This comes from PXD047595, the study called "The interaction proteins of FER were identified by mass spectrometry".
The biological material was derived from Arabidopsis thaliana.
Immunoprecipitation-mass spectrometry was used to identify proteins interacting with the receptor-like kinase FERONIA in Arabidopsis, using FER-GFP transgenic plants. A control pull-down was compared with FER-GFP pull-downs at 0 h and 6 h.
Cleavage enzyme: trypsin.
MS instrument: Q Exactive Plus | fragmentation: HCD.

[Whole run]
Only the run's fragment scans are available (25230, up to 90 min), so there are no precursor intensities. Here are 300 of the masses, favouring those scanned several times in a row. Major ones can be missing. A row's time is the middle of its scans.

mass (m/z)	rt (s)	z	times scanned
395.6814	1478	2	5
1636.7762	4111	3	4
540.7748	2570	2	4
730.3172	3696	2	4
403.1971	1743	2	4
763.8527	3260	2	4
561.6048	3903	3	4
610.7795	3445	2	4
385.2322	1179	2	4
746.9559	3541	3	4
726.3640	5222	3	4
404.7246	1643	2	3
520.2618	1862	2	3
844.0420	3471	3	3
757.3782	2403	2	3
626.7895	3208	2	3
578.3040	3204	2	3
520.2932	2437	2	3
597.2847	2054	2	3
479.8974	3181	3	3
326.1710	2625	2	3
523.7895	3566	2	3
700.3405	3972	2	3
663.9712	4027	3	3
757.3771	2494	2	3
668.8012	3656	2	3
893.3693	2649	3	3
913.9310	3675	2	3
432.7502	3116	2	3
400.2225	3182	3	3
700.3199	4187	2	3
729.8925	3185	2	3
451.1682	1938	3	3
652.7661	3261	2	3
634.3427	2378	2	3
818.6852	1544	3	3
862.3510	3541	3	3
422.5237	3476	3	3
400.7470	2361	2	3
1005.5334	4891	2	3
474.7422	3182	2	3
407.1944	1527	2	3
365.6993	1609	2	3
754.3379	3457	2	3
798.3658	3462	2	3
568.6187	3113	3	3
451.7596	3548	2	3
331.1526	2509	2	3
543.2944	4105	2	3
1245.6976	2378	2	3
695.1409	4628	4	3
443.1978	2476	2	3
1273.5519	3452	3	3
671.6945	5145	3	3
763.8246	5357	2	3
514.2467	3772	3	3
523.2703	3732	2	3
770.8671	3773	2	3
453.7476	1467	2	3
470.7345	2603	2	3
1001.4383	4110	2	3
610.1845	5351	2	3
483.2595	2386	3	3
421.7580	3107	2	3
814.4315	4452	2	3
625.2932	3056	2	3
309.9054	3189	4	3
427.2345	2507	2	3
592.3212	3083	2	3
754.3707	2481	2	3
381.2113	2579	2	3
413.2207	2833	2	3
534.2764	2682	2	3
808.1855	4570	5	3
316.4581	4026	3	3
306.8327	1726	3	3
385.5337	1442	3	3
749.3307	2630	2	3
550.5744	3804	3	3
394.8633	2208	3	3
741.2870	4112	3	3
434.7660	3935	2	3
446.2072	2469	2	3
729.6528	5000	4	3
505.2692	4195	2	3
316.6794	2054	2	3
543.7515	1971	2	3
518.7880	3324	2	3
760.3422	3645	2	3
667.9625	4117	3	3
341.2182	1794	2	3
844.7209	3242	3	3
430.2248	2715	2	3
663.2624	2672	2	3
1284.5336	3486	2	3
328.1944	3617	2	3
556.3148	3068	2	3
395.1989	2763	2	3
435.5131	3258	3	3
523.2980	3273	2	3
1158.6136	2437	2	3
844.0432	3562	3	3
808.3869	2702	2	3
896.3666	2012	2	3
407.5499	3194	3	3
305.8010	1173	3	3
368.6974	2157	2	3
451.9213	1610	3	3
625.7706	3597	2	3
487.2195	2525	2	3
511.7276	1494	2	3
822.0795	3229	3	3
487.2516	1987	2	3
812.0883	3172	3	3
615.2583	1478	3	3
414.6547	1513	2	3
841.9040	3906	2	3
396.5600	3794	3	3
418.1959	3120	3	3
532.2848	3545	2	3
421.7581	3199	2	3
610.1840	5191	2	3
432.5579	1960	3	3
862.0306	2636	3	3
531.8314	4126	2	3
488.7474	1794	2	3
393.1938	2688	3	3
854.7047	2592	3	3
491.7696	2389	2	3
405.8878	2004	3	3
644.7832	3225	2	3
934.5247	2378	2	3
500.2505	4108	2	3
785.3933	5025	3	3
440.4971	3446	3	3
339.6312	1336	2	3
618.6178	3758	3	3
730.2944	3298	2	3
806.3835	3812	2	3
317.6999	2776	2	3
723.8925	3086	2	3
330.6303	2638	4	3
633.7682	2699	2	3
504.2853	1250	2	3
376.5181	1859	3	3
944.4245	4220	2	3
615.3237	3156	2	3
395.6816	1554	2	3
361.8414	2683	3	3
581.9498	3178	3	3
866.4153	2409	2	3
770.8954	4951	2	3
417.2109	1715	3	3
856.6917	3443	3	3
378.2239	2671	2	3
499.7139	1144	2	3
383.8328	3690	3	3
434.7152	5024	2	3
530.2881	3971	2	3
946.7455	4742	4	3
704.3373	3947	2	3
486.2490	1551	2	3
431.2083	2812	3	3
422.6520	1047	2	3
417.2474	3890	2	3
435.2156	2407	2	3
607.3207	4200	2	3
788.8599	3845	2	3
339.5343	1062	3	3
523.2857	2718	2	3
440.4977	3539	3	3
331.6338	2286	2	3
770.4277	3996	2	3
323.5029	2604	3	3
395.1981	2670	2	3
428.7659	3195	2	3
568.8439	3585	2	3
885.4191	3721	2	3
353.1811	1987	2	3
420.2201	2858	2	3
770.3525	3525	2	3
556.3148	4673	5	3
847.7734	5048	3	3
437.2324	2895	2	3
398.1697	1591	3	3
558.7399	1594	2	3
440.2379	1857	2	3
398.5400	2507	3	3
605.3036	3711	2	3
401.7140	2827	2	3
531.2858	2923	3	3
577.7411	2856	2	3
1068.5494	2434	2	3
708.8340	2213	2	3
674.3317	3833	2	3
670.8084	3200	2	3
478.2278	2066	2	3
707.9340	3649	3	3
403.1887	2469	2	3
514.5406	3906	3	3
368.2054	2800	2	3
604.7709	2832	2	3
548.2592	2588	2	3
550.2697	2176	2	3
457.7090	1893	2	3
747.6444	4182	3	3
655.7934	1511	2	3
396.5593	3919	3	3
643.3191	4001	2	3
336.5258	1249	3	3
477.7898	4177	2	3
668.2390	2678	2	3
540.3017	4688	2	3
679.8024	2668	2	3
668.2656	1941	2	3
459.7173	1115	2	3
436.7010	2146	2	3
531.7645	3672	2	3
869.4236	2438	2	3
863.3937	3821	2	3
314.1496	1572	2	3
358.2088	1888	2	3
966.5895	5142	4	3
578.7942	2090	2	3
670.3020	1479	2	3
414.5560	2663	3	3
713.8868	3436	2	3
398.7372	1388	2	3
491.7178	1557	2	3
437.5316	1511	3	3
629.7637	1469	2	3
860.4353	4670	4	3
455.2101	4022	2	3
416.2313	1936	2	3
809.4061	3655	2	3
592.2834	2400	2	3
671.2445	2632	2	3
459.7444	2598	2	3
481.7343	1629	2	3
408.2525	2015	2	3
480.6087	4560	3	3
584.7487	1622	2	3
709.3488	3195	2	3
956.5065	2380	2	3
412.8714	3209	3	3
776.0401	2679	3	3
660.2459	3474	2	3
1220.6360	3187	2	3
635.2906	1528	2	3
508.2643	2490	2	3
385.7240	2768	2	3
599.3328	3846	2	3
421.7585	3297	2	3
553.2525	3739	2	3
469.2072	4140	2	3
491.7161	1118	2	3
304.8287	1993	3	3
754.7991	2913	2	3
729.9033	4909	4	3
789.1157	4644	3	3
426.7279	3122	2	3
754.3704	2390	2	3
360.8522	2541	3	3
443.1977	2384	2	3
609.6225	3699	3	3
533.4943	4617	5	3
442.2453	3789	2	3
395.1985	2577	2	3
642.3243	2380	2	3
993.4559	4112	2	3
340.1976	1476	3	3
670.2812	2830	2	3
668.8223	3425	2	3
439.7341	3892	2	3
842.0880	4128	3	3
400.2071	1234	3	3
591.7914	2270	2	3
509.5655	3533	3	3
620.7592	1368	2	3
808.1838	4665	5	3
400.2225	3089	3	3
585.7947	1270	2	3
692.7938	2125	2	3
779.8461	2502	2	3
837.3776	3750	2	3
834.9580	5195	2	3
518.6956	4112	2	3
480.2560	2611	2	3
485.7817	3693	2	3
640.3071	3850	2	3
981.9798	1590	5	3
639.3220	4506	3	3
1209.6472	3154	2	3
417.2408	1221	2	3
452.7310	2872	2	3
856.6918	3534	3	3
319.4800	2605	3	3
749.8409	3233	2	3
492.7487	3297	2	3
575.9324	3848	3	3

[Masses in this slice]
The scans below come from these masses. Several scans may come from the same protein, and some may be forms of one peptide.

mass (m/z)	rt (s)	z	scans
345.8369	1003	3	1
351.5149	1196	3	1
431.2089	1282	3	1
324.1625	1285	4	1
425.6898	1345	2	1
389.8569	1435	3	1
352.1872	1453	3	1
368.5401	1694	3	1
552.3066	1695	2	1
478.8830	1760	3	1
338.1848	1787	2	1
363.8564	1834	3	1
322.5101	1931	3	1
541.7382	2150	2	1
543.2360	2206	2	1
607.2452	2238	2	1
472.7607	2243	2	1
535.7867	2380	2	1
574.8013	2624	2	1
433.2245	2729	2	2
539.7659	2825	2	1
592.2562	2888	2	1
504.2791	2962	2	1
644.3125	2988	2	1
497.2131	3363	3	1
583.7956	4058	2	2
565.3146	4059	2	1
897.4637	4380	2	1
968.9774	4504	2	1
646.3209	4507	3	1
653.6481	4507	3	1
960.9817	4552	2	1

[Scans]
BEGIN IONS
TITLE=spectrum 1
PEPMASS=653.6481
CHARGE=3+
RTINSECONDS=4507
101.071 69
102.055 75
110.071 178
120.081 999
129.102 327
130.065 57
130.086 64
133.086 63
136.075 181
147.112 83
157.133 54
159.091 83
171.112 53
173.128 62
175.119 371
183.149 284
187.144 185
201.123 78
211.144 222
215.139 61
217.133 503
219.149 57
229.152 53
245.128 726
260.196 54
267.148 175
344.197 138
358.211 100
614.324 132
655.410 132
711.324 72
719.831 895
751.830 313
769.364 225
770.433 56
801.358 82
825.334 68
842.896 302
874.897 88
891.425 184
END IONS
Fragment ions: 175.119 y1; 751.830 y13++; 801.358 y14++; 874.897 y15++; 211.144 b2; 358.211 b3; 614.324 y5-CH4SO; 719.831 y13-CH4SO++; 769.364 y14-CH4SO++; 842.896 y15-CH4SO++; 183.149 a2; 344.197 internal PFV; 102.055 imm E; 120.081 imm F
Peptide call: IPFVPISGFEGDNM[Oxidation]IER plus a sodium ion in place of a proton (+21.982 Da), site not determined - 40%

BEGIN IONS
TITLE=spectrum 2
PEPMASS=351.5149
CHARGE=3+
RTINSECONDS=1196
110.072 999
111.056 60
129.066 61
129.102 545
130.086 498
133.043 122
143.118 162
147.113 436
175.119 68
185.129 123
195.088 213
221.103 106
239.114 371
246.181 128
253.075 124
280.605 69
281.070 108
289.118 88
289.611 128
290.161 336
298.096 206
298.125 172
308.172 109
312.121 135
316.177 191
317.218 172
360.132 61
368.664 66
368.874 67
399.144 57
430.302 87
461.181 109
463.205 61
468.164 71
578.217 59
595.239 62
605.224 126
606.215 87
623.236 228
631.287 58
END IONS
Fragment ions: 147.113 y1; 246.181 y2; 317.218 y3; 430.302 y4; 298.096 b2; 399.144 b3; 623.236 b5; 312.121 b5++; 368.664 b6++; 129.102 y1-H2O; 130.086 y1-NH3; 468.164 b4-H2O; 605.224 b5-H2O; 133.043 a1; 595.239 a5; 185.129 internal IA; 221.103 internal HT-H2O; 239.114 internal HT; 463.205 internal HTSH; 110.072 imm H
Peptide call: C[Carbamidomethyl]HTSHIAVK - 99%

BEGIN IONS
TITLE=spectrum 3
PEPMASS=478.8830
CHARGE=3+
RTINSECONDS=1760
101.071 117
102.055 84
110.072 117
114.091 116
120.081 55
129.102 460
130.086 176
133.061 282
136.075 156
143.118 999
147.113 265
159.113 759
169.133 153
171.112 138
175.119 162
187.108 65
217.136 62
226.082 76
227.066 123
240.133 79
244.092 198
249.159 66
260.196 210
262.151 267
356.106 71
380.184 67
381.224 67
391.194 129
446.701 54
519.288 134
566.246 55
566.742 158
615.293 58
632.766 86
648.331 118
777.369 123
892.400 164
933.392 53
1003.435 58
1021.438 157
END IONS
Fragment ions: 175.119 y1; 262.151 y2; 391.194 y3; 519.288 y4; 648.331 y5; 777.369 y6; 892.400 y7; 446.701 y7++; 1021.438 y8; 632.766 y10++; 171.112 b2; 380.184 y6-H2O++; 1003.435 y8-H2O; 566.246 y9-H2O++; 566.742 y9-NH3++; 143.118 a2; 244.092 internal DQ; 101.071 imm Q; 102.055 imm E
Peptide call: GIDQEDEEKESR - 99%

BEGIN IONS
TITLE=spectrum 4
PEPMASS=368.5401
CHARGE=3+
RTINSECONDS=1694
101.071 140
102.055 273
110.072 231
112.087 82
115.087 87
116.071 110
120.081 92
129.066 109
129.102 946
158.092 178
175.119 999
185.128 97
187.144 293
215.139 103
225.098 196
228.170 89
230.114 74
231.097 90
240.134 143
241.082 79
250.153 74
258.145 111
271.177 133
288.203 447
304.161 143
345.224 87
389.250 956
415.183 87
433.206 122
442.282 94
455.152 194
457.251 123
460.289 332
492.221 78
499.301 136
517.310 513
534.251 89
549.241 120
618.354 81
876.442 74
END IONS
Fragment ions: 175.119 y1; 288.203 y2; 389.250 y3; 460.289 y4; 517.310 y5; 618.354 y6; 876.442 y8; 228.170 b2; 158.092 y1-NH3; 271.177 y2-NH3; 442.282 y4-H2O; 499.301 y5-H2O; 250.153 y5-H2O++; 101.071 internal GA-CO; 129.066 internal GA; 187.144 internal TI-CO; 215.139 internal TI; 230.114 internal TGA; 231.097 internal ET; 240.134 internal KE-H2O; 258.145 internal KE; 102.055 imm E; 112.087 imm R-NH3
Peptide call: VKEETGATIR - 98%

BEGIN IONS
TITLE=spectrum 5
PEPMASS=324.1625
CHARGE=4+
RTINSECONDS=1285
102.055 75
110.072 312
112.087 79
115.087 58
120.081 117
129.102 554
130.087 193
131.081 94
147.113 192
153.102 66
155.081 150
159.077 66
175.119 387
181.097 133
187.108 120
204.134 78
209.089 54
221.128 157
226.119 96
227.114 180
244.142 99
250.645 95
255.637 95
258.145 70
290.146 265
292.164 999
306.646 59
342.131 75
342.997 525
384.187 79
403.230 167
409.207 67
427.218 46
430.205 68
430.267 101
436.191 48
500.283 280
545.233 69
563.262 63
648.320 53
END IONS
Fragment ions: 175.119 y1; 290.146 y2; 403.230 y3; 500.283 y4; 250.645 y4++; 258.145 b2; 102.055 imm E; 112.087 imm R-NH3; 120.081 imm F
Peptide call: KEFNMSGPLDR - 90%

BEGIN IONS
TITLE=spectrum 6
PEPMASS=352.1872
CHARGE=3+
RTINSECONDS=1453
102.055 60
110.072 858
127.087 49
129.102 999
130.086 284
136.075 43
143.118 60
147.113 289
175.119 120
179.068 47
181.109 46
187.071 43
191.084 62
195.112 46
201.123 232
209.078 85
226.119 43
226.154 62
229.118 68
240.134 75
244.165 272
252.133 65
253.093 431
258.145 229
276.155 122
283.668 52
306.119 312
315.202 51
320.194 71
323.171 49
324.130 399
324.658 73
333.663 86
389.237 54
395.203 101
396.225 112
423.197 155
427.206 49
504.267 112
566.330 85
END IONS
Fragment ions: 147.113 y1; 276.155 y2; 389.237 y3; 504.267 y4; 253.093 b2; 324.130 b3; 423.197 b4; 333.663 b6++; 129.102 y1-H2O; 130.086 y1-NH3; 258.145 y2-H2O; 306.119 b3-H2O; 324.658 b6-H2O++; 395.203 a4; 187.071 internal DA; 201.123 internal DI-CO; 229.118 internal DI; 102.055 imm E; 110.072 imm H
Peptide call: HDAVKDIEK - 90%

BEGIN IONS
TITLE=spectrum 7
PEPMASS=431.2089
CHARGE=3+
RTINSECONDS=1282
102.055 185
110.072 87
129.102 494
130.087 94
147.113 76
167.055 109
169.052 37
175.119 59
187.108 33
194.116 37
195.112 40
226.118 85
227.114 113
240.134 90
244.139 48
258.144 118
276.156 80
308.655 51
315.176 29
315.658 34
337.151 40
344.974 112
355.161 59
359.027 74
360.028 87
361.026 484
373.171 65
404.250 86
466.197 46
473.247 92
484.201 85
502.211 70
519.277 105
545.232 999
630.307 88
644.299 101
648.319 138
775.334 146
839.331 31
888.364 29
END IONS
Fragment ions: 147.113 y1; 276.156 y2; 404.250 y3; 519.277 y4; 648.319 y5; 244.139 b2; 315.176 b3; 545.232 b5; 644.299 b6; 888.364 b8; 129.102 y1-H2O; 130.087 y1-NH3; 258.144 y2-H2O; 194.116 y3-NH3++; 630.307 y5-H2O; 315.658 y5-H2O++; 227.114 b2-NH3; 355.161 internal EDK-H2O; 373.171 internal EDK; 502.211 internal EDKE; 102.055 imm E
Peptide call: SRADDVEDKEK - 99%

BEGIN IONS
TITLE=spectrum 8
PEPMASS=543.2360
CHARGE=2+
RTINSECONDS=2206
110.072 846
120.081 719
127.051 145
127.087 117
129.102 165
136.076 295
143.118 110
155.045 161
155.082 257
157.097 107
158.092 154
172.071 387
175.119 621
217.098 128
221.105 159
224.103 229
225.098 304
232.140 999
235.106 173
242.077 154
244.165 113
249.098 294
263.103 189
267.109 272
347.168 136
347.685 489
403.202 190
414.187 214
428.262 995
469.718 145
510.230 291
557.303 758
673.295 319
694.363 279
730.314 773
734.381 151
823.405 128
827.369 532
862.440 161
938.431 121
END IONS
Fragment ions: no assignments
Peptide call: unassigned
A peptide near this m/z would explain some peaks: FDEHEGPVR [z=2] - 175.119 y1; 263.103 b2; 428.262 y4; 557.303 y5; 694.363 y6; 823.405 y7; 938.431 y8

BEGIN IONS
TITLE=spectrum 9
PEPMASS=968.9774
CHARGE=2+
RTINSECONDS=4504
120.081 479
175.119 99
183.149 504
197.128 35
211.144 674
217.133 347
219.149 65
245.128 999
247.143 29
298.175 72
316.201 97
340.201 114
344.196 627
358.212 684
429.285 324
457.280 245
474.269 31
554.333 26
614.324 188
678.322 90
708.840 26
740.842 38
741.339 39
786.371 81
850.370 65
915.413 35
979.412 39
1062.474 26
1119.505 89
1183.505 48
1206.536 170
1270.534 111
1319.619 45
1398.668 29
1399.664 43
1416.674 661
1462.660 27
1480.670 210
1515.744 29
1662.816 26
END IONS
Fragment ions: 175.119 y1; 678.322 y5; 850.370 y7; 979.412 y8; 1183.505 y10; 1270.534 y11; 1480.670 y13; 740.842 y13++; 211.144 b2; 358.212 b3; 457.280 b4; 554.333 b5; 614.324 y5-CH4SO; 786.371 y7-CH4SO; 915.413 y8-CH4SO; 1119.505 y10-CH4SO; 1206.536 y11-CH4SO; 1319.619 y12-CH4SO; 1416.674 y13-CH4SO; 1462.660 y13-H2O; 708.840 y13-CH4SO++; 1515.744 y14-CH4SO; 1662.816 y15-CH4SO; 340.201 b3-H2O; 183.149 a2; 429.285 a4; 197.128 internal VP; 217.133 internal PF-CO; 219.149 internal FV-CO; 245.128 internal PF; 247.143 internal FV; 298.175 internal PIS; 344.196 internal PFV; 120.081 imm F; 741.339 y13++ M+1
Peptide call: IPFVPISGFEGDNM[Oxidation]IER - 99%

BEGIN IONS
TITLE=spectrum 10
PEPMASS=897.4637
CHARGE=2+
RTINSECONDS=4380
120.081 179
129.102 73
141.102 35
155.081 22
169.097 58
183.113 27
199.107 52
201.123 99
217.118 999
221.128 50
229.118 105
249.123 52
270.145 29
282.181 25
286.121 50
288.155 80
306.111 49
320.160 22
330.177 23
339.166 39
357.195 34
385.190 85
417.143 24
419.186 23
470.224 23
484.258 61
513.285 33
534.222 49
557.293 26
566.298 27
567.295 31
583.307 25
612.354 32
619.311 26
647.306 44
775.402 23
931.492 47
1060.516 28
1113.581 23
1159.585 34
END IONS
Fragment ions: 217.118 y2; 288.155 y3; 229.118 b2; 534.222 b5; 647.306 b6; 775.402 b7; 1060.516 b10; 1159.585 b11; 199.107 y2-H2O; 270.145 y3-H2O; 470.224 b5-CH4SO; 583.307 b6-CH4SO; 201.123 a2; 619.311 a6; 141.102 internal AP-CO; 155.081 internal PG; 169.097 internal AP; 221.128 internal TF-CO; 249.123 internal TF; 286.121 internal PGM; 306.111 internal TGM[Oxidation]; 320.160 internal TFA; 385.190 internal PGMV; 484.258 internal PGMVV; 120.081 imm F
Peptide call: VETGM[Oxidation]IKPGMVVTFAPT - 99%

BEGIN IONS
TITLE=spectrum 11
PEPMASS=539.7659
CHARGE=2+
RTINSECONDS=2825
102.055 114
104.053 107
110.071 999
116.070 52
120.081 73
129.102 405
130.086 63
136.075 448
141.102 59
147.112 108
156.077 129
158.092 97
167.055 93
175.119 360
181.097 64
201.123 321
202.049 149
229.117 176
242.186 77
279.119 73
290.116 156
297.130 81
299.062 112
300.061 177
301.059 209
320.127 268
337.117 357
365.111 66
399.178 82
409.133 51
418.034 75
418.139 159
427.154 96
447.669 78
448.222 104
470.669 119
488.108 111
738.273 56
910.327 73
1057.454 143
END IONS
Fragment ions: 320.127 y3; 448.222 y4; 229.117 b2; 201.123 a2; 102.055 imm E; 104.053 imm M
Peptide call: VETGMIKP[Oxidation]GM - 20%; or VETGMIKPGM[Oxidation] - 15%
Same sequence; the site is what is uncertain.

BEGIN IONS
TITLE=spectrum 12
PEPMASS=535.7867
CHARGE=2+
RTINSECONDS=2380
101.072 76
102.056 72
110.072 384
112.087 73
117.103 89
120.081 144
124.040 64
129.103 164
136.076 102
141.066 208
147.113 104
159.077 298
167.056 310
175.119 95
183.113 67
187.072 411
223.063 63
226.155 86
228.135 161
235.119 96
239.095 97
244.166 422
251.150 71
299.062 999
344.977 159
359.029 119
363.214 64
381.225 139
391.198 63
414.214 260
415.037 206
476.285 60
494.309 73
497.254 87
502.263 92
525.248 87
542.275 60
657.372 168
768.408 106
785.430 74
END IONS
Fragment ions: 147.113 y1; 244.166 y2; 381.225 y3; 494.309 y4; 657.372 y5; 785.430 y6; 187.072 b2; 129.103 y1-H2O; 226.155 y2-H2O; 363.214 y3-H2O; 768.408 y6-NH3; 159.077 a2; 391.198 internal VQY; 414.214 internal YLH; 542.275 internal QYLH; 101.072 imm Q; 102.056 imm E; 110.072 imm H; 136.076 imm Y
Peptide call: GEVQYLHPK - 99%

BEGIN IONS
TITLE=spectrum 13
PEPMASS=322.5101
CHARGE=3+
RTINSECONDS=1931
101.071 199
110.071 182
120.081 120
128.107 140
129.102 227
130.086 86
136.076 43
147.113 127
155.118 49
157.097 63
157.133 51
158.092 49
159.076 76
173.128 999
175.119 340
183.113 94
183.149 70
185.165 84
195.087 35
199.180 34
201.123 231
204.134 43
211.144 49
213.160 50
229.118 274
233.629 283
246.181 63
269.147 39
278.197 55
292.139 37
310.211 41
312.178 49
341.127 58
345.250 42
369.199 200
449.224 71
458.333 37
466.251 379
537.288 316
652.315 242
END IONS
Fragment ions: 175.119 y1; 312.178 y2; 369.199 y3; 466.251 y4; 233.629 y4++; 537.288 y5; 269.147 y5++; 652.315 y6; 201.123 b2; 158.092 y1-NH3; 449.224 y4-NH3; 183.113 b2-H2O; 173.128 a2; 185.165 internal VI-CO; 195.087 internal GH; 213.160 internal VI; 229.118 internal ID; 292.139 internal PGH; 110.071 imm H
Peptide call: TVIDAPGHR - 99%

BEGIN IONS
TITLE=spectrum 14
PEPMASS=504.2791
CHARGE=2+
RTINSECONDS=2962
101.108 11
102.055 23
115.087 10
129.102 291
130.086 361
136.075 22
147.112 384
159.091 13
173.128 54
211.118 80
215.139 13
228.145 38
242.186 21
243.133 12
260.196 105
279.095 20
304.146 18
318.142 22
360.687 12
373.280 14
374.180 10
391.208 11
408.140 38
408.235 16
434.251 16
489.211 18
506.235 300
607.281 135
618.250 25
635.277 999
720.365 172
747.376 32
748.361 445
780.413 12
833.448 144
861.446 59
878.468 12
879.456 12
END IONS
Fragment ions: 147.112 y1; 260.196 y2; 373.280 y3; 780.413 y6; 228.145 b2; 391.208 b3; 506.235 b4; 635.277 b5; 318.142 b5++; 748.361 b6; 861.446 b7; 129.102 y1-H2O; 130.086 y1-NH3; 242.186 y2-H2O; 211.118 b2-NH3; 374.180 b3-NH3; 489.211 b4-NH3; 618.250 b5-NH3; 607.281 a5; 720.365 a6; 833.448 a7; 215.139 internal EI-CO; 243.133 internal EI; 279.095 internal YD; 408.140 internal YDE; 101.108 imm K; 102.055 imm E; 136.075 imm Y
Peptide call: ARYDEIIK - 99%

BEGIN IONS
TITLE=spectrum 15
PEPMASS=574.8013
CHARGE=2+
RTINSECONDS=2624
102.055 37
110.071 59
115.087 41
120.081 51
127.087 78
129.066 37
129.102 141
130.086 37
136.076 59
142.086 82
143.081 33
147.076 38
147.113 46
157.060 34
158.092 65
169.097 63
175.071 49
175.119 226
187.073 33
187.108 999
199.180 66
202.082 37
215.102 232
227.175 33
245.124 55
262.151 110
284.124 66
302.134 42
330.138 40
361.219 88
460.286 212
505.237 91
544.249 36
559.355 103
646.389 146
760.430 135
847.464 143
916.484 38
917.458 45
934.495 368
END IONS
Fragment ions: 175.119 y1; 262.151 y2; 361.219 y3; 460.286 y4; 559.355 y5; 646.389 y6; 760.430 y7; 847.464 y8; 934.495 y9; 215.102 b2; 302.134 b3; 158.092 y1-NH3; 245.124 y2-NH3; 916.484 y9-H2O; 917.458 y9-NH3; 284.124 b3-H2O; 187.108 a2; 147.076 internal SS-CO; 157.060 internal SS-H2O; 175.071 internal SS; 202.082 internal SN
Peptide call: DVSSNSVVVSR - 99%

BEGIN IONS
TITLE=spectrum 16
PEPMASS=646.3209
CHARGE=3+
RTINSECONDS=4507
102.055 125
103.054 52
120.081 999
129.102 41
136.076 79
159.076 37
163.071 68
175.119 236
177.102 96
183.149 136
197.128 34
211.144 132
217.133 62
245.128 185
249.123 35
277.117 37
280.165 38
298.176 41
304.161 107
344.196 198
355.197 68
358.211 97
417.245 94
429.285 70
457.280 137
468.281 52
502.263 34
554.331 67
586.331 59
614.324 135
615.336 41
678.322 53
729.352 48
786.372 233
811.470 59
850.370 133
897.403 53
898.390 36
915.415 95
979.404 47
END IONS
Same neutral mass as scan 9, at another charge and at about the same time. Shared peaks include scan 9's b2, b3, b4, b5, y1, y5, y7 and y8.
Fragment ions: 175.119 y1; 304.161 y2; 417.245 y3; 678.322 y5; 850.370 y7; 979.404 y8; 211.144 b2; 358.211 b3; 457.280 b4; 554.331 b5; 811.470 b8; 614.324 y5-CH4SO; 729.352 y6-CH4SO; 786.372 y7-CH4SO; 915.415 y8-CH4SO; 183.149 a2; 429.285 a4; 197.128 internal VP; 217.133 internal PF-CO; 245.128 internal PF; 249.123 internal FE-CO; 277.117 internal FE; 280.165 internal PIS-H2O; 298.176 internal PIS; 344.196 internal PFV; 355.197 internal PISG; 502.263 internal PISGF; 102.055 imm E; 120.081 imm F
Peptide call: IPFVPISGFEGDNM[Oxidation]IER - 99%

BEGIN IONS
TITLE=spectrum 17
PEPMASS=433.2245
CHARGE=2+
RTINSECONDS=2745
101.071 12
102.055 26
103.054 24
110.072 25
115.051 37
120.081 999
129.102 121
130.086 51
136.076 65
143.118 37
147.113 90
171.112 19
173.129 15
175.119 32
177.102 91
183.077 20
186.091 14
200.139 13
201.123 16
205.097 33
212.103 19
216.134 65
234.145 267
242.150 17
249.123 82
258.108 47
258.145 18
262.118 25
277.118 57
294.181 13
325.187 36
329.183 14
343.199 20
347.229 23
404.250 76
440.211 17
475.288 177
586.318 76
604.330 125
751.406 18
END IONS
Fragment ions: 147.113 y1; 234.145 y2; 347.229 y3; 404.250 y4; 475.288 y5; 604.330 y6; 115.051 b2; 262.118 b3; 129.102 y1-H2O; 130.086 y1-NH3; 216.134 y2-H2O; 586.318 y6-H2O; 143.118 internal GI-CO; 171.112 internal GI; 173.129 internal IS-CO; 177.102 internal GF-CO; 201.123 internal IS; 205.097 internal GF; 242.150 internal AGI; 249.123 internal FE-CO; 258.108 internal EAG; 258.145 internal GIS; 277.118 internal FE; 329.183 internal AGIS; 102.055 imm E; 120.081 imm F
Peptide call: GGFEAGISK - 99%

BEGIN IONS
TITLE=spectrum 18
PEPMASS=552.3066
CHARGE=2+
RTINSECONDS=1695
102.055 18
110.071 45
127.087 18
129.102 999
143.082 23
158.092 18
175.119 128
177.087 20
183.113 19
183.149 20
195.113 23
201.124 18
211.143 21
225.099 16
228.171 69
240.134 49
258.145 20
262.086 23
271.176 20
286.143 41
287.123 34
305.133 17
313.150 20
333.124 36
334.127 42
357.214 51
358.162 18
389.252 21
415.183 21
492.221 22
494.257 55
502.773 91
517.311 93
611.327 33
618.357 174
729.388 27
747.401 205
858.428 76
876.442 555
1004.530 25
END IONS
The same neutral mass as scan 4, at another charge and at about the same time. Recurring here: that scan's b2, y1, y3, y5, y6 and y8.
Fragment ions: 175.119 y1; 389.252 y3; 517.311 y5; 618.357 y6; 747.401 y7; 876.442 y8; 1004.530 y9; 502.773 y9++; 228.171 b2; 357.214 b3; 158.092 y1-NH3; 271.176 y2-NH3; 729.388 y7-H2O; 858.428 y8-H2O; 494.257 y9-NH3++; 211.143 b2-NH3; 240.134 internal KE-H2O; 258.145 internal KE; 102.055 imm E
Peptide call: VKEETGATIR - 99%

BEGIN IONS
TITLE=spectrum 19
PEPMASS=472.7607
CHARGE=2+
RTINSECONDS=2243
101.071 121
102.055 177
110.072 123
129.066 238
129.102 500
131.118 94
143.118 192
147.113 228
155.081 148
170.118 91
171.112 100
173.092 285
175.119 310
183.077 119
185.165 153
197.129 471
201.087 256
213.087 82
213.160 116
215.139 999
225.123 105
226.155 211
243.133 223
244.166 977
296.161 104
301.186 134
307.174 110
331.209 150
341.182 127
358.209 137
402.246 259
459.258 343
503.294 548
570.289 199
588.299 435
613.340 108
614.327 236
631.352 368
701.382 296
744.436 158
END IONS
Fragment ions: 175.119 y1; 331.209 y3; 402.246 y4; 503.294 y5; 631.352 y6; 744.436 y7; 201.087 b2; 613.340 y6-H2O; 614.327 y6-NH3; 307.174 y6-H2O++; 183.077 b2-H2O; 296.161 b3-H2O; 102.055 a1; 173.092 a2; 101.071 imm Q
Peptide call: EALQTAGVR - 99%

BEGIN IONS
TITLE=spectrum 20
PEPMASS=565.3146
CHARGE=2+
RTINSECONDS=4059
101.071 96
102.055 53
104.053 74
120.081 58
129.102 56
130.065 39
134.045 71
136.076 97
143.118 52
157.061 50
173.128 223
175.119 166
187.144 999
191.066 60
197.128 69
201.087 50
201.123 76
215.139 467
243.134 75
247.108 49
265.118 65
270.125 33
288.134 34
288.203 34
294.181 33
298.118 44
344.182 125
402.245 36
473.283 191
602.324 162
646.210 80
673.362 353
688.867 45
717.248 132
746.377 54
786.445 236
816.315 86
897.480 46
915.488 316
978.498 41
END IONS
Fragment ions: 175.119 y1; 288.203 y2; 402.245 y3; 473.283 y4; 602.324 y5; 673.362 y6; 786.445 y7; 915.488 y8; 215.139 b2; 344.182 b3; 897.480 y8-H2O; 197.128 b2-H2O; 187.144 a2; 201.087 internal AE; 243.134 internal LE; 102.055 imm E
Peptide call: TLEIAEANLR - 99%

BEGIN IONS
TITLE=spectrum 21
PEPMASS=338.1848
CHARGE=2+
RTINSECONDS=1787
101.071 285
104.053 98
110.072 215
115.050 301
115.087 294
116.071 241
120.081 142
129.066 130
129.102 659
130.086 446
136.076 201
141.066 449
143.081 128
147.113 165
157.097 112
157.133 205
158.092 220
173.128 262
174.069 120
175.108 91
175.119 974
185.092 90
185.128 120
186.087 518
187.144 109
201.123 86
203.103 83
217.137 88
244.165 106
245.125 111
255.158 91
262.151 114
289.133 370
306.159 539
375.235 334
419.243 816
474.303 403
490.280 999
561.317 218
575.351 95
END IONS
Fragment ions: 175.119 y1; 306.159 y2; 419.243 y3; 490.280 y4; 561.317 y5; 115.050 b2; 186.087 b3; 289.133 y2-NH3; 158.092 a3; 101.071 internal GA-CO; 115.087 internal AA-CO; 129.066 internal GA; 143.081 internal AA; 157.133 internal AI-CO; 185.128 internal AI; 104.053 imm M
Peptide call: GGAAIMR - 99%

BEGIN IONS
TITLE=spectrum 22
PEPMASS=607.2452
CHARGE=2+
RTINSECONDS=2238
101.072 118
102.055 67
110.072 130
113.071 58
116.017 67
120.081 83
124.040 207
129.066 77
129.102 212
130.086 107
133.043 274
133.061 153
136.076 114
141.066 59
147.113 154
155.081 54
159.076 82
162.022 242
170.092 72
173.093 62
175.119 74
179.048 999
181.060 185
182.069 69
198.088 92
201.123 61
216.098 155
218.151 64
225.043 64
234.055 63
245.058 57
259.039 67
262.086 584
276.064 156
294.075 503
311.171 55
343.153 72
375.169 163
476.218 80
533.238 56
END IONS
Fragment ions: 179.048 y1; 294.075 y2; 262.086 b2; 375.169 b3; 476.218 b4; 533.238 b5; 276.064 y2-H2O; 198.088 b2-CH4SO; 245.058 b2-NH3; 311.171 b3-CH4SO; 141.066 internal TG-H2O; 159.076 internal TG; 216.098 internal SQ; 101.072 imm Q; 133.043 imm C(cam)
Peptide call: NM[Oxidation]ITGTSQADC[Carbamidomethyl] - 99%

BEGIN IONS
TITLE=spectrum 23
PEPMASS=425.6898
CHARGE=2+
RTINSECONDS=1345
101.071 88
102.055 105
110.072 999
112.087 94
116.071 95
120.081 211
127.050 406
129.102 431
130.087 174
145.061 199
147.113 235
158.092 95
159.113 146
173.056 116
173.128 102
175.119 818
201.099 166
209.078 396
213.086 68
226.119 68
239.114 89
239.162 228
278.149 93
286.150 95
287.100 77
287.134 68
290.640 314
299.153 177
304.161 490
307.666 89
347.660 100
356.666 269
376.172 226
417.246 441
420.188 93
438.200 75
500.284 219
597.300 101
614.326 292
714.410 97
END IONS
Against scan 16, the neutral mass is about 1086.58 Da lighter. Shared peaks include scan 16's y1, y2 and y3.
Fragment ions: 175.119 y1; 304.161 y2; 417.246 y3; 173.056 b2; 287.100 b3; 158.092 y1-NH3; 286.150 y2-H2O; 287.134 y2-NH3; 500.284 y4-CH4SO; 614.326 y5-CH4SO; 145.061 a2; 102.055 imm E; 112.087 imm R-NH3
Peptide call: GDNM[Oxidation]IER - 99%

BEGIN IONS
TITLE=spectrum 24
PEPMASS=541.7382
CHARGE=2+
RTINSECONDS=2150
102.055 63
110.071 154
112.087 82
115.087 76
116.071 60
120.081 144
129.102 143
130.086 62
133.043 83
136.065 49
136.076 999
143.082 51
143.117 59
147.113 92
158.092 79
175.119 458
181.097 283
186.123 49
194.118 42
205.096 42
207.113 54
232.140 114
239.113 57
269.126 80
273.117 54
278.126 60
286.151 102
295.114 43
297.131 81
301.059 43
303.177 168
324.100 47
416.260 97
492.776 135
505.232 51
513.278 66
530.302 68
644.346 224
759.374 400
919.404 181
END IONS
Fragment ions: 175.119 y1; 232.140 y2; 303.177 y3; 416.260 y4; 530.302 y5; 644.346 y6; 759.374 y7; 919.404 y8; 324.100 b2; 158.092 y1-NH3; 286.151 y3-NH3; 513.278 y5-NH3; 112.087 imm R-NH3; 133.043 imm C(cam); 136.076 imm Y
Peptide call: YC[Carbamidomethyl]DNNLAGR - 99%

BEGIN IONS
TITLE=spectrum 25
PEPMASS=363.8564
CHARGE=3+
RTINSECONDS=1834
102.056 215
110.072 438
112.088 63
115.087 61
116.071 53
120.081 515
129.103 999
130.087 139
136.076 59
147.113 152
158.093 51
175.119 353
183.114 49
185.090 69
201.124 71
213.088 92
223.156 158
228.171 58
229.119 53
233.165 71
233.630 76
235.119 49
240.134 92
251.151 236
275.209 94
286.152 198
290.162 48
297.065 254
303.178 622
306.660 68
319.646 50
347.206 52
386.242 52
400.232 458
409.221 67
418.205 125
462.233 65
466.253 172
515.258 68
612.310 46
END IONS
Fragment ions: 175.119 y1; 303.178 y2; 418.205 y3; 228.171 b2; 158.093 y1-NH3; 286.152 y2-NH3; 112.088 imm R-NH3
Peptide call: VKLDDTDQR - 95%

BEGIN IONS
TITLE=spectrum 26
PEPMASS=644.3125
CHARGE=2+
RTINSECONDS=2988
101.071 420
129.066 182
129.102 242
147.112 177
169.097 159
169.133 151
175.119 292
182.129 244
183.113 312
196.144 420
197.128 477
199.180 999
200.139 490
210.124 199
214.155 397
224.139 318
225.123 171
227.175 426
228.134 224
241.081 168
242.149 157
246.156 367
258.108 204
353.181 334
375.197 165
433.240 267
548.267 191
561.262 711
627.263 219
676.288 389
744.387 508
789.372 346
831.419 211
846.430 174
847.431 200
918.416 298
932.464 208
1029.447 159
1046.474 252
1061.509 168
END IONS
Fragment ions: 175.119 y1; 246.156 y2; 375.197 y3; 561.262 y5; 676.288 y6; 789.372 y7; 918.416 y8; 1046.474 y9; 242.149 b2; 1029.447 y9-NH3; 224.139 b2-H2O; 225.123 b2-NH3; 353.181 b3-NH3; 101.071 a1; 214.155 a2
Peptide call: QLQELDGEEAR - 99%
Probable co-eluting peptide: LLETSPVDSQAK [z=2] - 147.112 y1; 227.175 b2; 433.240 y4; 548.267 y5; 744.387 y7; 831.419 y8; 932.464 y9; 1061.509 y10

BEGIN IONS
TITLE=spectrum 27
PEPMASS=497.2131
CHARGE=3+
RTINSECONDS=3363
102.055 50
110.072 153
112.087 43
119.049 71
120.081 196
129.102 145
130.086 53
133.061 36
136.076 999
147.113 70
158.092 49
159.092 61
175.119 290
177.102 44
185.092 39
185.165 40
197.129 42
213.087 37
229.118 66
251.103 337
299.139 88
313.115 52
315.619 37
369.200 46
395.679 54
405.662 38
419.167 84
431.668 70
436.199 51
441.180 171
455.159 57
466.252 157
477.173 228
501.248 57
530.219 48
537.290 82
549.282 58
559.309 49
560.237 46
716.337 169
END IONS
Fragment ions: 175.119 y1; 369.200 y3; 466.252 y4; 537.290 y5; 158.092 y1-NH3; 299.139 a2; 110.072 imm H; 112.087 imm R-NH3; 136.076 imm Y
Peptide call: YYC[Carbamidomethyl]TVIDAPGHR, carrying a calcium ion in place of two protons (+37.947 Da) at an undetermined site - 40%

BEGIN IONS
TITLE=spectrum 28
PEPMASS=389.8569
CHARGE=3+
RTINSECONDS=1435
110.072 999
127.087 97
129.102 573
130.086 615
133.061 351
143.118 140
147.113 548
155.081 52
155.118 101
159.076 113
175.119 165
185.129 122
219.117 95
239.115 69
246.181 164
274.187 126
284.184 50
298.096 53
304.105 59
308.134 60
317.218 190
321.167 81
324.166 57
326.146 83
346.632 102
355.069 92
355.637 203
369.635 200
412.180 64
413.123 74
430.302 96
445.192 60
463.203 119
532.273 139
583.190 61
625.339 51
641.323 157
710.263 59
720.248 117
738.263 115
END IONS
Compared with scan 2, this peptide measures about 115.03 Da heavier. Shared peaks include scan 2's y1, y2, y3 and y4. Shifted by that mass, divided by the ion's charge: scan 2's b2 to 413.123 (b3 here), b5 to 738.263 (b6 here), b5++ to 369.635 (b6++ here).
Fragment ions: 147.113 y1; 246.181 y2; 317.218 y3; 430.302 y4; 284.184 y5++; 413.123 b3; 738.263 b6; 369.635 b6++; 129.102 y1-H2O; 130.086 y1-NH3; 583.190 b5-H2O; 720.248 b6-H2O; 710.263 a6; 185.129 internal IA; 239.115 internal HT; 298.096 internal C[Carbamidomethyl]H; 308.134 internal HTS-H2O; 326.146 internal HTS; 463.203 internal HTSH; 110.072 imm H
Peptide call: DC[Carbamidomethyl]HTSHIAVK - 99%

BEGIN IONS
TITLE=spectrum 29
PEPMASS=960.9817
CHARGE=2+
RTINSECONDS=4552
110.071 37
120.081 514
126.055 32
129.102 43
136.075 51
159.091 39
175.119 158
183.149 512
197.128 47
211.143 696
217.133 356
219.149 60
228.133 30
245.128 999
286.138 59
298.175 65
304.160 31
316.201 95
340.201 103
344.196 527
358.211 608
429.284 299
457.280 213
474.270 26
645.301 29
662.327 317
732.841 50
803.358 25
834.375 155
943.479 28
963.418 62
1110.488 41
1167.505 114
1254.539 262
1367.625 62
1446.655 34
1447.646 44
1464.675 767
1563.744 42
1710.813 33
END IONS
Compared with scan 9, the neutral mass is about 15.99 Da lighter. The peaks in common include scan 9's b2, b3, b4 and y1. Moved by the same mass: that scan's y5 to 662.327, y7 to 834.375, y8 to 963.418, y10 to 1167.505, y11 to 1254.539.
Fragment ions: 175.119 y1; 304.160 y2; 662.327 y5; 834.375 y7; 963.418 y8; 1110.488 y9; 1167.505 y10; 1254.539 y11; 1367.625 y12; 1464.675 y13; 732.841 y13++; 1563.744 y14; 1710.813 y15; 211.143 b2; 358.211 b3; 457.280 b4; 645.301 y5-NH3; 1446.655 y13-H2O; 1447.646 y13-NH3; 340.201 b3-H2O; 183.149 a2; 429.284 a4; 197.128 internal VP; 217.133 internal PF-CO; 245.128 internal PF; 298.175 internal PIS; 344.196 internal PFV; 120.081 imm F
Peptide call: IPFVPISGFEGDNMIER - 99%

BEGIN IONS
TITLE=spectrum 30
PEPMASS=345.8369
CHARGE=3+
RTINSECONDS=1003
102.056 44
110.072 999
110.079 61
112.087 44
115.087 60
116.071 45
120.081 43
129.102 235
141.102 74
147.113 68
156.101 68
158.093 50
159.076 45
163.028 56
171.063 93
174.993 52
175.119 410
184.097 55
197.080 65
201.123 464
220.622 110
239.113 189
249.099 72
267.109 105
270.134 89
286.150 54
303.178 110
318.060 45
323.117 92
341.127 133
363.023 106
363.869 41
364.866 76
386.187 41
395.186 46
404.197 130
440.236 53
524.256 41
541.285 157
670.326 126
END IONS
Fragment ions: 175.119 y1; 303.178 y2; 440.236 y3; 220.622 y3++; 541.285 y4; 670.326 y5; 404.197 y6++; 158.093 y1-NH3; 286.150 y2-NH3; 524.256 y4-NH3; 201.123 a2; 239.113 internal TH; 249.099 internal HE-H2O; 267.109 internal HE; 102.056 imm E; 110.072 imm H; 112.087 imm R-NH3
Peptide call: DIHETHQR - 99%

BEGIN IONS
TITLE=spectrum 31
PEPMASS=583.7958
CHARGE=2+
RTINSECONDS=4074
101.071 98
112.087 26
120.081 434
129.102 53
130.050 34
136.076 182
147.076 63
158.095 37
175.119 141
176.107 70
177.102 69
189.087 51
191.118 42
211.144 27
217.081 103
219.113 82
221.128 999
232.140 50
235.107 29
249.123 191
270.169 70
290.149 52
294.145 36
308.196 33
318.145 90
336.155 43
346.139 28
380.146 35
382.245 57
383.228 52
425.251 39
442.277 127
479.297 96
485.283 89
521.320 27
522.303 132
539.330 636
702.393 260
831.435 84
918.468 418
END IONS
Fragment ions: 175.119 y1; 232.140 y2; 442.277 y4; 539.330 y5; 270.169 y5++; 702.393 y6; 831.435 y7; 918.468 y8; 249.123 b2; 336.155 b3; 158.095 y1-NH3; 425.251 y4-NH3; 522.303 y5-NH3; 318.145 b3-H2O; 221.128 a2; 189.087 internal SE-CO; 211.144 internal PL; 217.081 internal SE; 235.107 internal FS; 308.196 internal PPL; 380.146 internal SEY; 112.087 imm R-NH3; 120.081 imm F; 136.076 imm Y
Peptide call: TFSEYPPLGR - 99%

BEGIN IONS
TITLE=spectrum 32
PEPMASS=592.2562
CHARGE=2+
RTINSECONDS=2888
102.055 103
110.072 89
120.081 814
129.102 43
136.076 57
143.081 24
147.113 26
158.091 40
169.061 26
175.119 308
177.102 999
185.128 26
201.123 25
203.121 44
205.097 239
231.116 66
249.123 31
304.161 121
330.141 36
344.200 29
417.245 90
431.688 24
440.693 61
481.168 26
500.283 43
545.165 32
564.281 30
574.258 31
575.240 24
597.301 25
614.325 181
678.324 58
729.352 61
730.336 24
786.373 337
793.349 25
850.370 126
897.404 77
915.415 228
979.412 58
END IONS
Compared with scan 23, the neutral mass is about 333.13 Da heavier. The peaks in common include that scan's y1, y2 and y3.
Fragment ions: 175.119 y1; 304.161 y2; 417.245 y3; 564.281 y4; 678.324 y5; 793.349 y6; 850.370 y7; 979.412 y8; 205.097 b2; 158.091 y1-NH3; 500.283 y4-CH4SO; 614.325 y5-CH4SO; 729.352 y6-CH4SO; 786.373 y7-CH4SO; 915.415 y8-CH4SO; 177.102 a2; 102.055 imm E; 120.081 imm F
Peptide call: GFEGDNM[Oxidation]IER - 99%

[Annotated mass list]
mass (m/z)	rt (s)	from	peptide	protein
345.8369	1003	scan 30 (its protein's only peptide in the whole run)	DIHETHQR	CIP1 (rests on one peptide)
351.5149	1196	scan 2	C[Carbamidomethyl]HTSHIAVK	A1
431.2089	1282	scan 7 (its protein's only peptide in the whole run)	SRADDVEDKEK	MVD1 (rests on one peptide)
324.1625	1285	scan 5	KEFNMSGPLDR	-
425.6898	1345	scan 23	GDNM[Oxidation]IER	A1
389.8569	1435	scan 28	DC[Carbamidomethyl]HTSHIAVK	A1
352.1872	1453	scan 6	HDAVKDIEK	SYP121 (or a close relative)
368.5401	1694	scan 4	VKEETGATIR	OVA6
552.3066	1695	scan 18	VKEETGATIR	OVA6
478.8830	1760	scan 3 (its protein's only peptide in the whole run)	GIDQEDEEKESR	TERC (rests on one peptide)
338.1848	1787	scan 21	GGAAIMR	psaD1 (or a close relative)
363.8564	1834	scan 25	VKLDDTDQR	OVA6
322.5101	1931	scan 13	TVIDAPGHR	A1
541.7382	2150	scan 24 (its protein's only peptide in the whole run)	YC[Carbamidomethyl]DNNLAGR	RPT2 (rests on one peptide)
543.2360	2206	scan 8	not assigned	-
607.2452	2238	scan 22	NM[Oxidation]ITGTSQADC[Carbamidomethyl]	A1
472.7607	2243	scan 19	EALQTAGVR	OVA6
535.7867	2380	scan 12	GEVQYLHPK	psaD1 (or a close relative)
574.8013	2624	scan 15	DVSSNSVVVSR	OVA6
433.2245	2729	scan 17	GGFEAGISK	A1
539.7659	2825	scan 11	VETGMIKP[Oxidation]GM (only a guess)	A1, if the peptide is right
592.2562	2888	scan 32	GFEGDNM[Oxidation]IER	A1
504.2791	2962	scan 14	ARYDEIIK	A1
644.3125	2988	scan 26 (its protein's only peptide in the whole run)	QLQELDGEEAR	PLP1 (or a close relative) (rests on one peptide)
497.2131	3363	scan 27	YYC[Carbamidomethyl]TVIDAPGHR and a calcium ion in place of two protons (+37.947 Da), position not fixed by the fragments (only a guess)	A1, if the peptide is right
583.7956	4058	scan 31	TFSEYPPLGR	A1
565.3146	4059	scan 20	TLEIAEANLR	atpE
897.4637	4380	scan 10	VETGM[Oxidation]IKPGMVVTFAPT	A1
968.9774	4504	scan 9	IPFVPISGFEGDNM[Oxidation]IER	A1
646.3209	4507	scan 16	IPFVPISGFEGDNM[Oxidation]IER	A1
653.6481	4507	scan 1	IPFVPISGFEGDNM[Oxidation]IER plus a sodium ion in place of a proton (+21.982 Da), site not determined (only a guess)	A1, if the peptide is right
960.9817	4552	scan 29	IPFVPISGFEGDNMIER	A1

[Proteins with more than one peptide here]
- Scans 2, 9, 10, 13, 14, 16, 17, 22, 23, 28, 29, 31 and 32: 11 peptides of Elongation factor 1-alpha 1 (A1, P0DH99). These scans cover residues 88-96, 101-111, 121-129, 165-172, 188-204, 255-271, 350-359 and 402-411 of its 449 residues. Scans 1, 11 and 27 may belong here too.
- Scans 4, 15, 18, 19 and 25: 4 peptides of Proline--tRNA ligase, chloroplastic/mitochondrial (OVA6, Q9FYR6). These scans cover residues 373-390, 414-424 and 504-513 of its 543 residues.
- Scans 12 and 21: 2 peptides of Photosystem I reaction center subunit II-1, chloroplastic (psaD1, Q9S7H1). These scans cover residues 115-121 and 159-167 of its 208 residues. Each could also come from a close relative.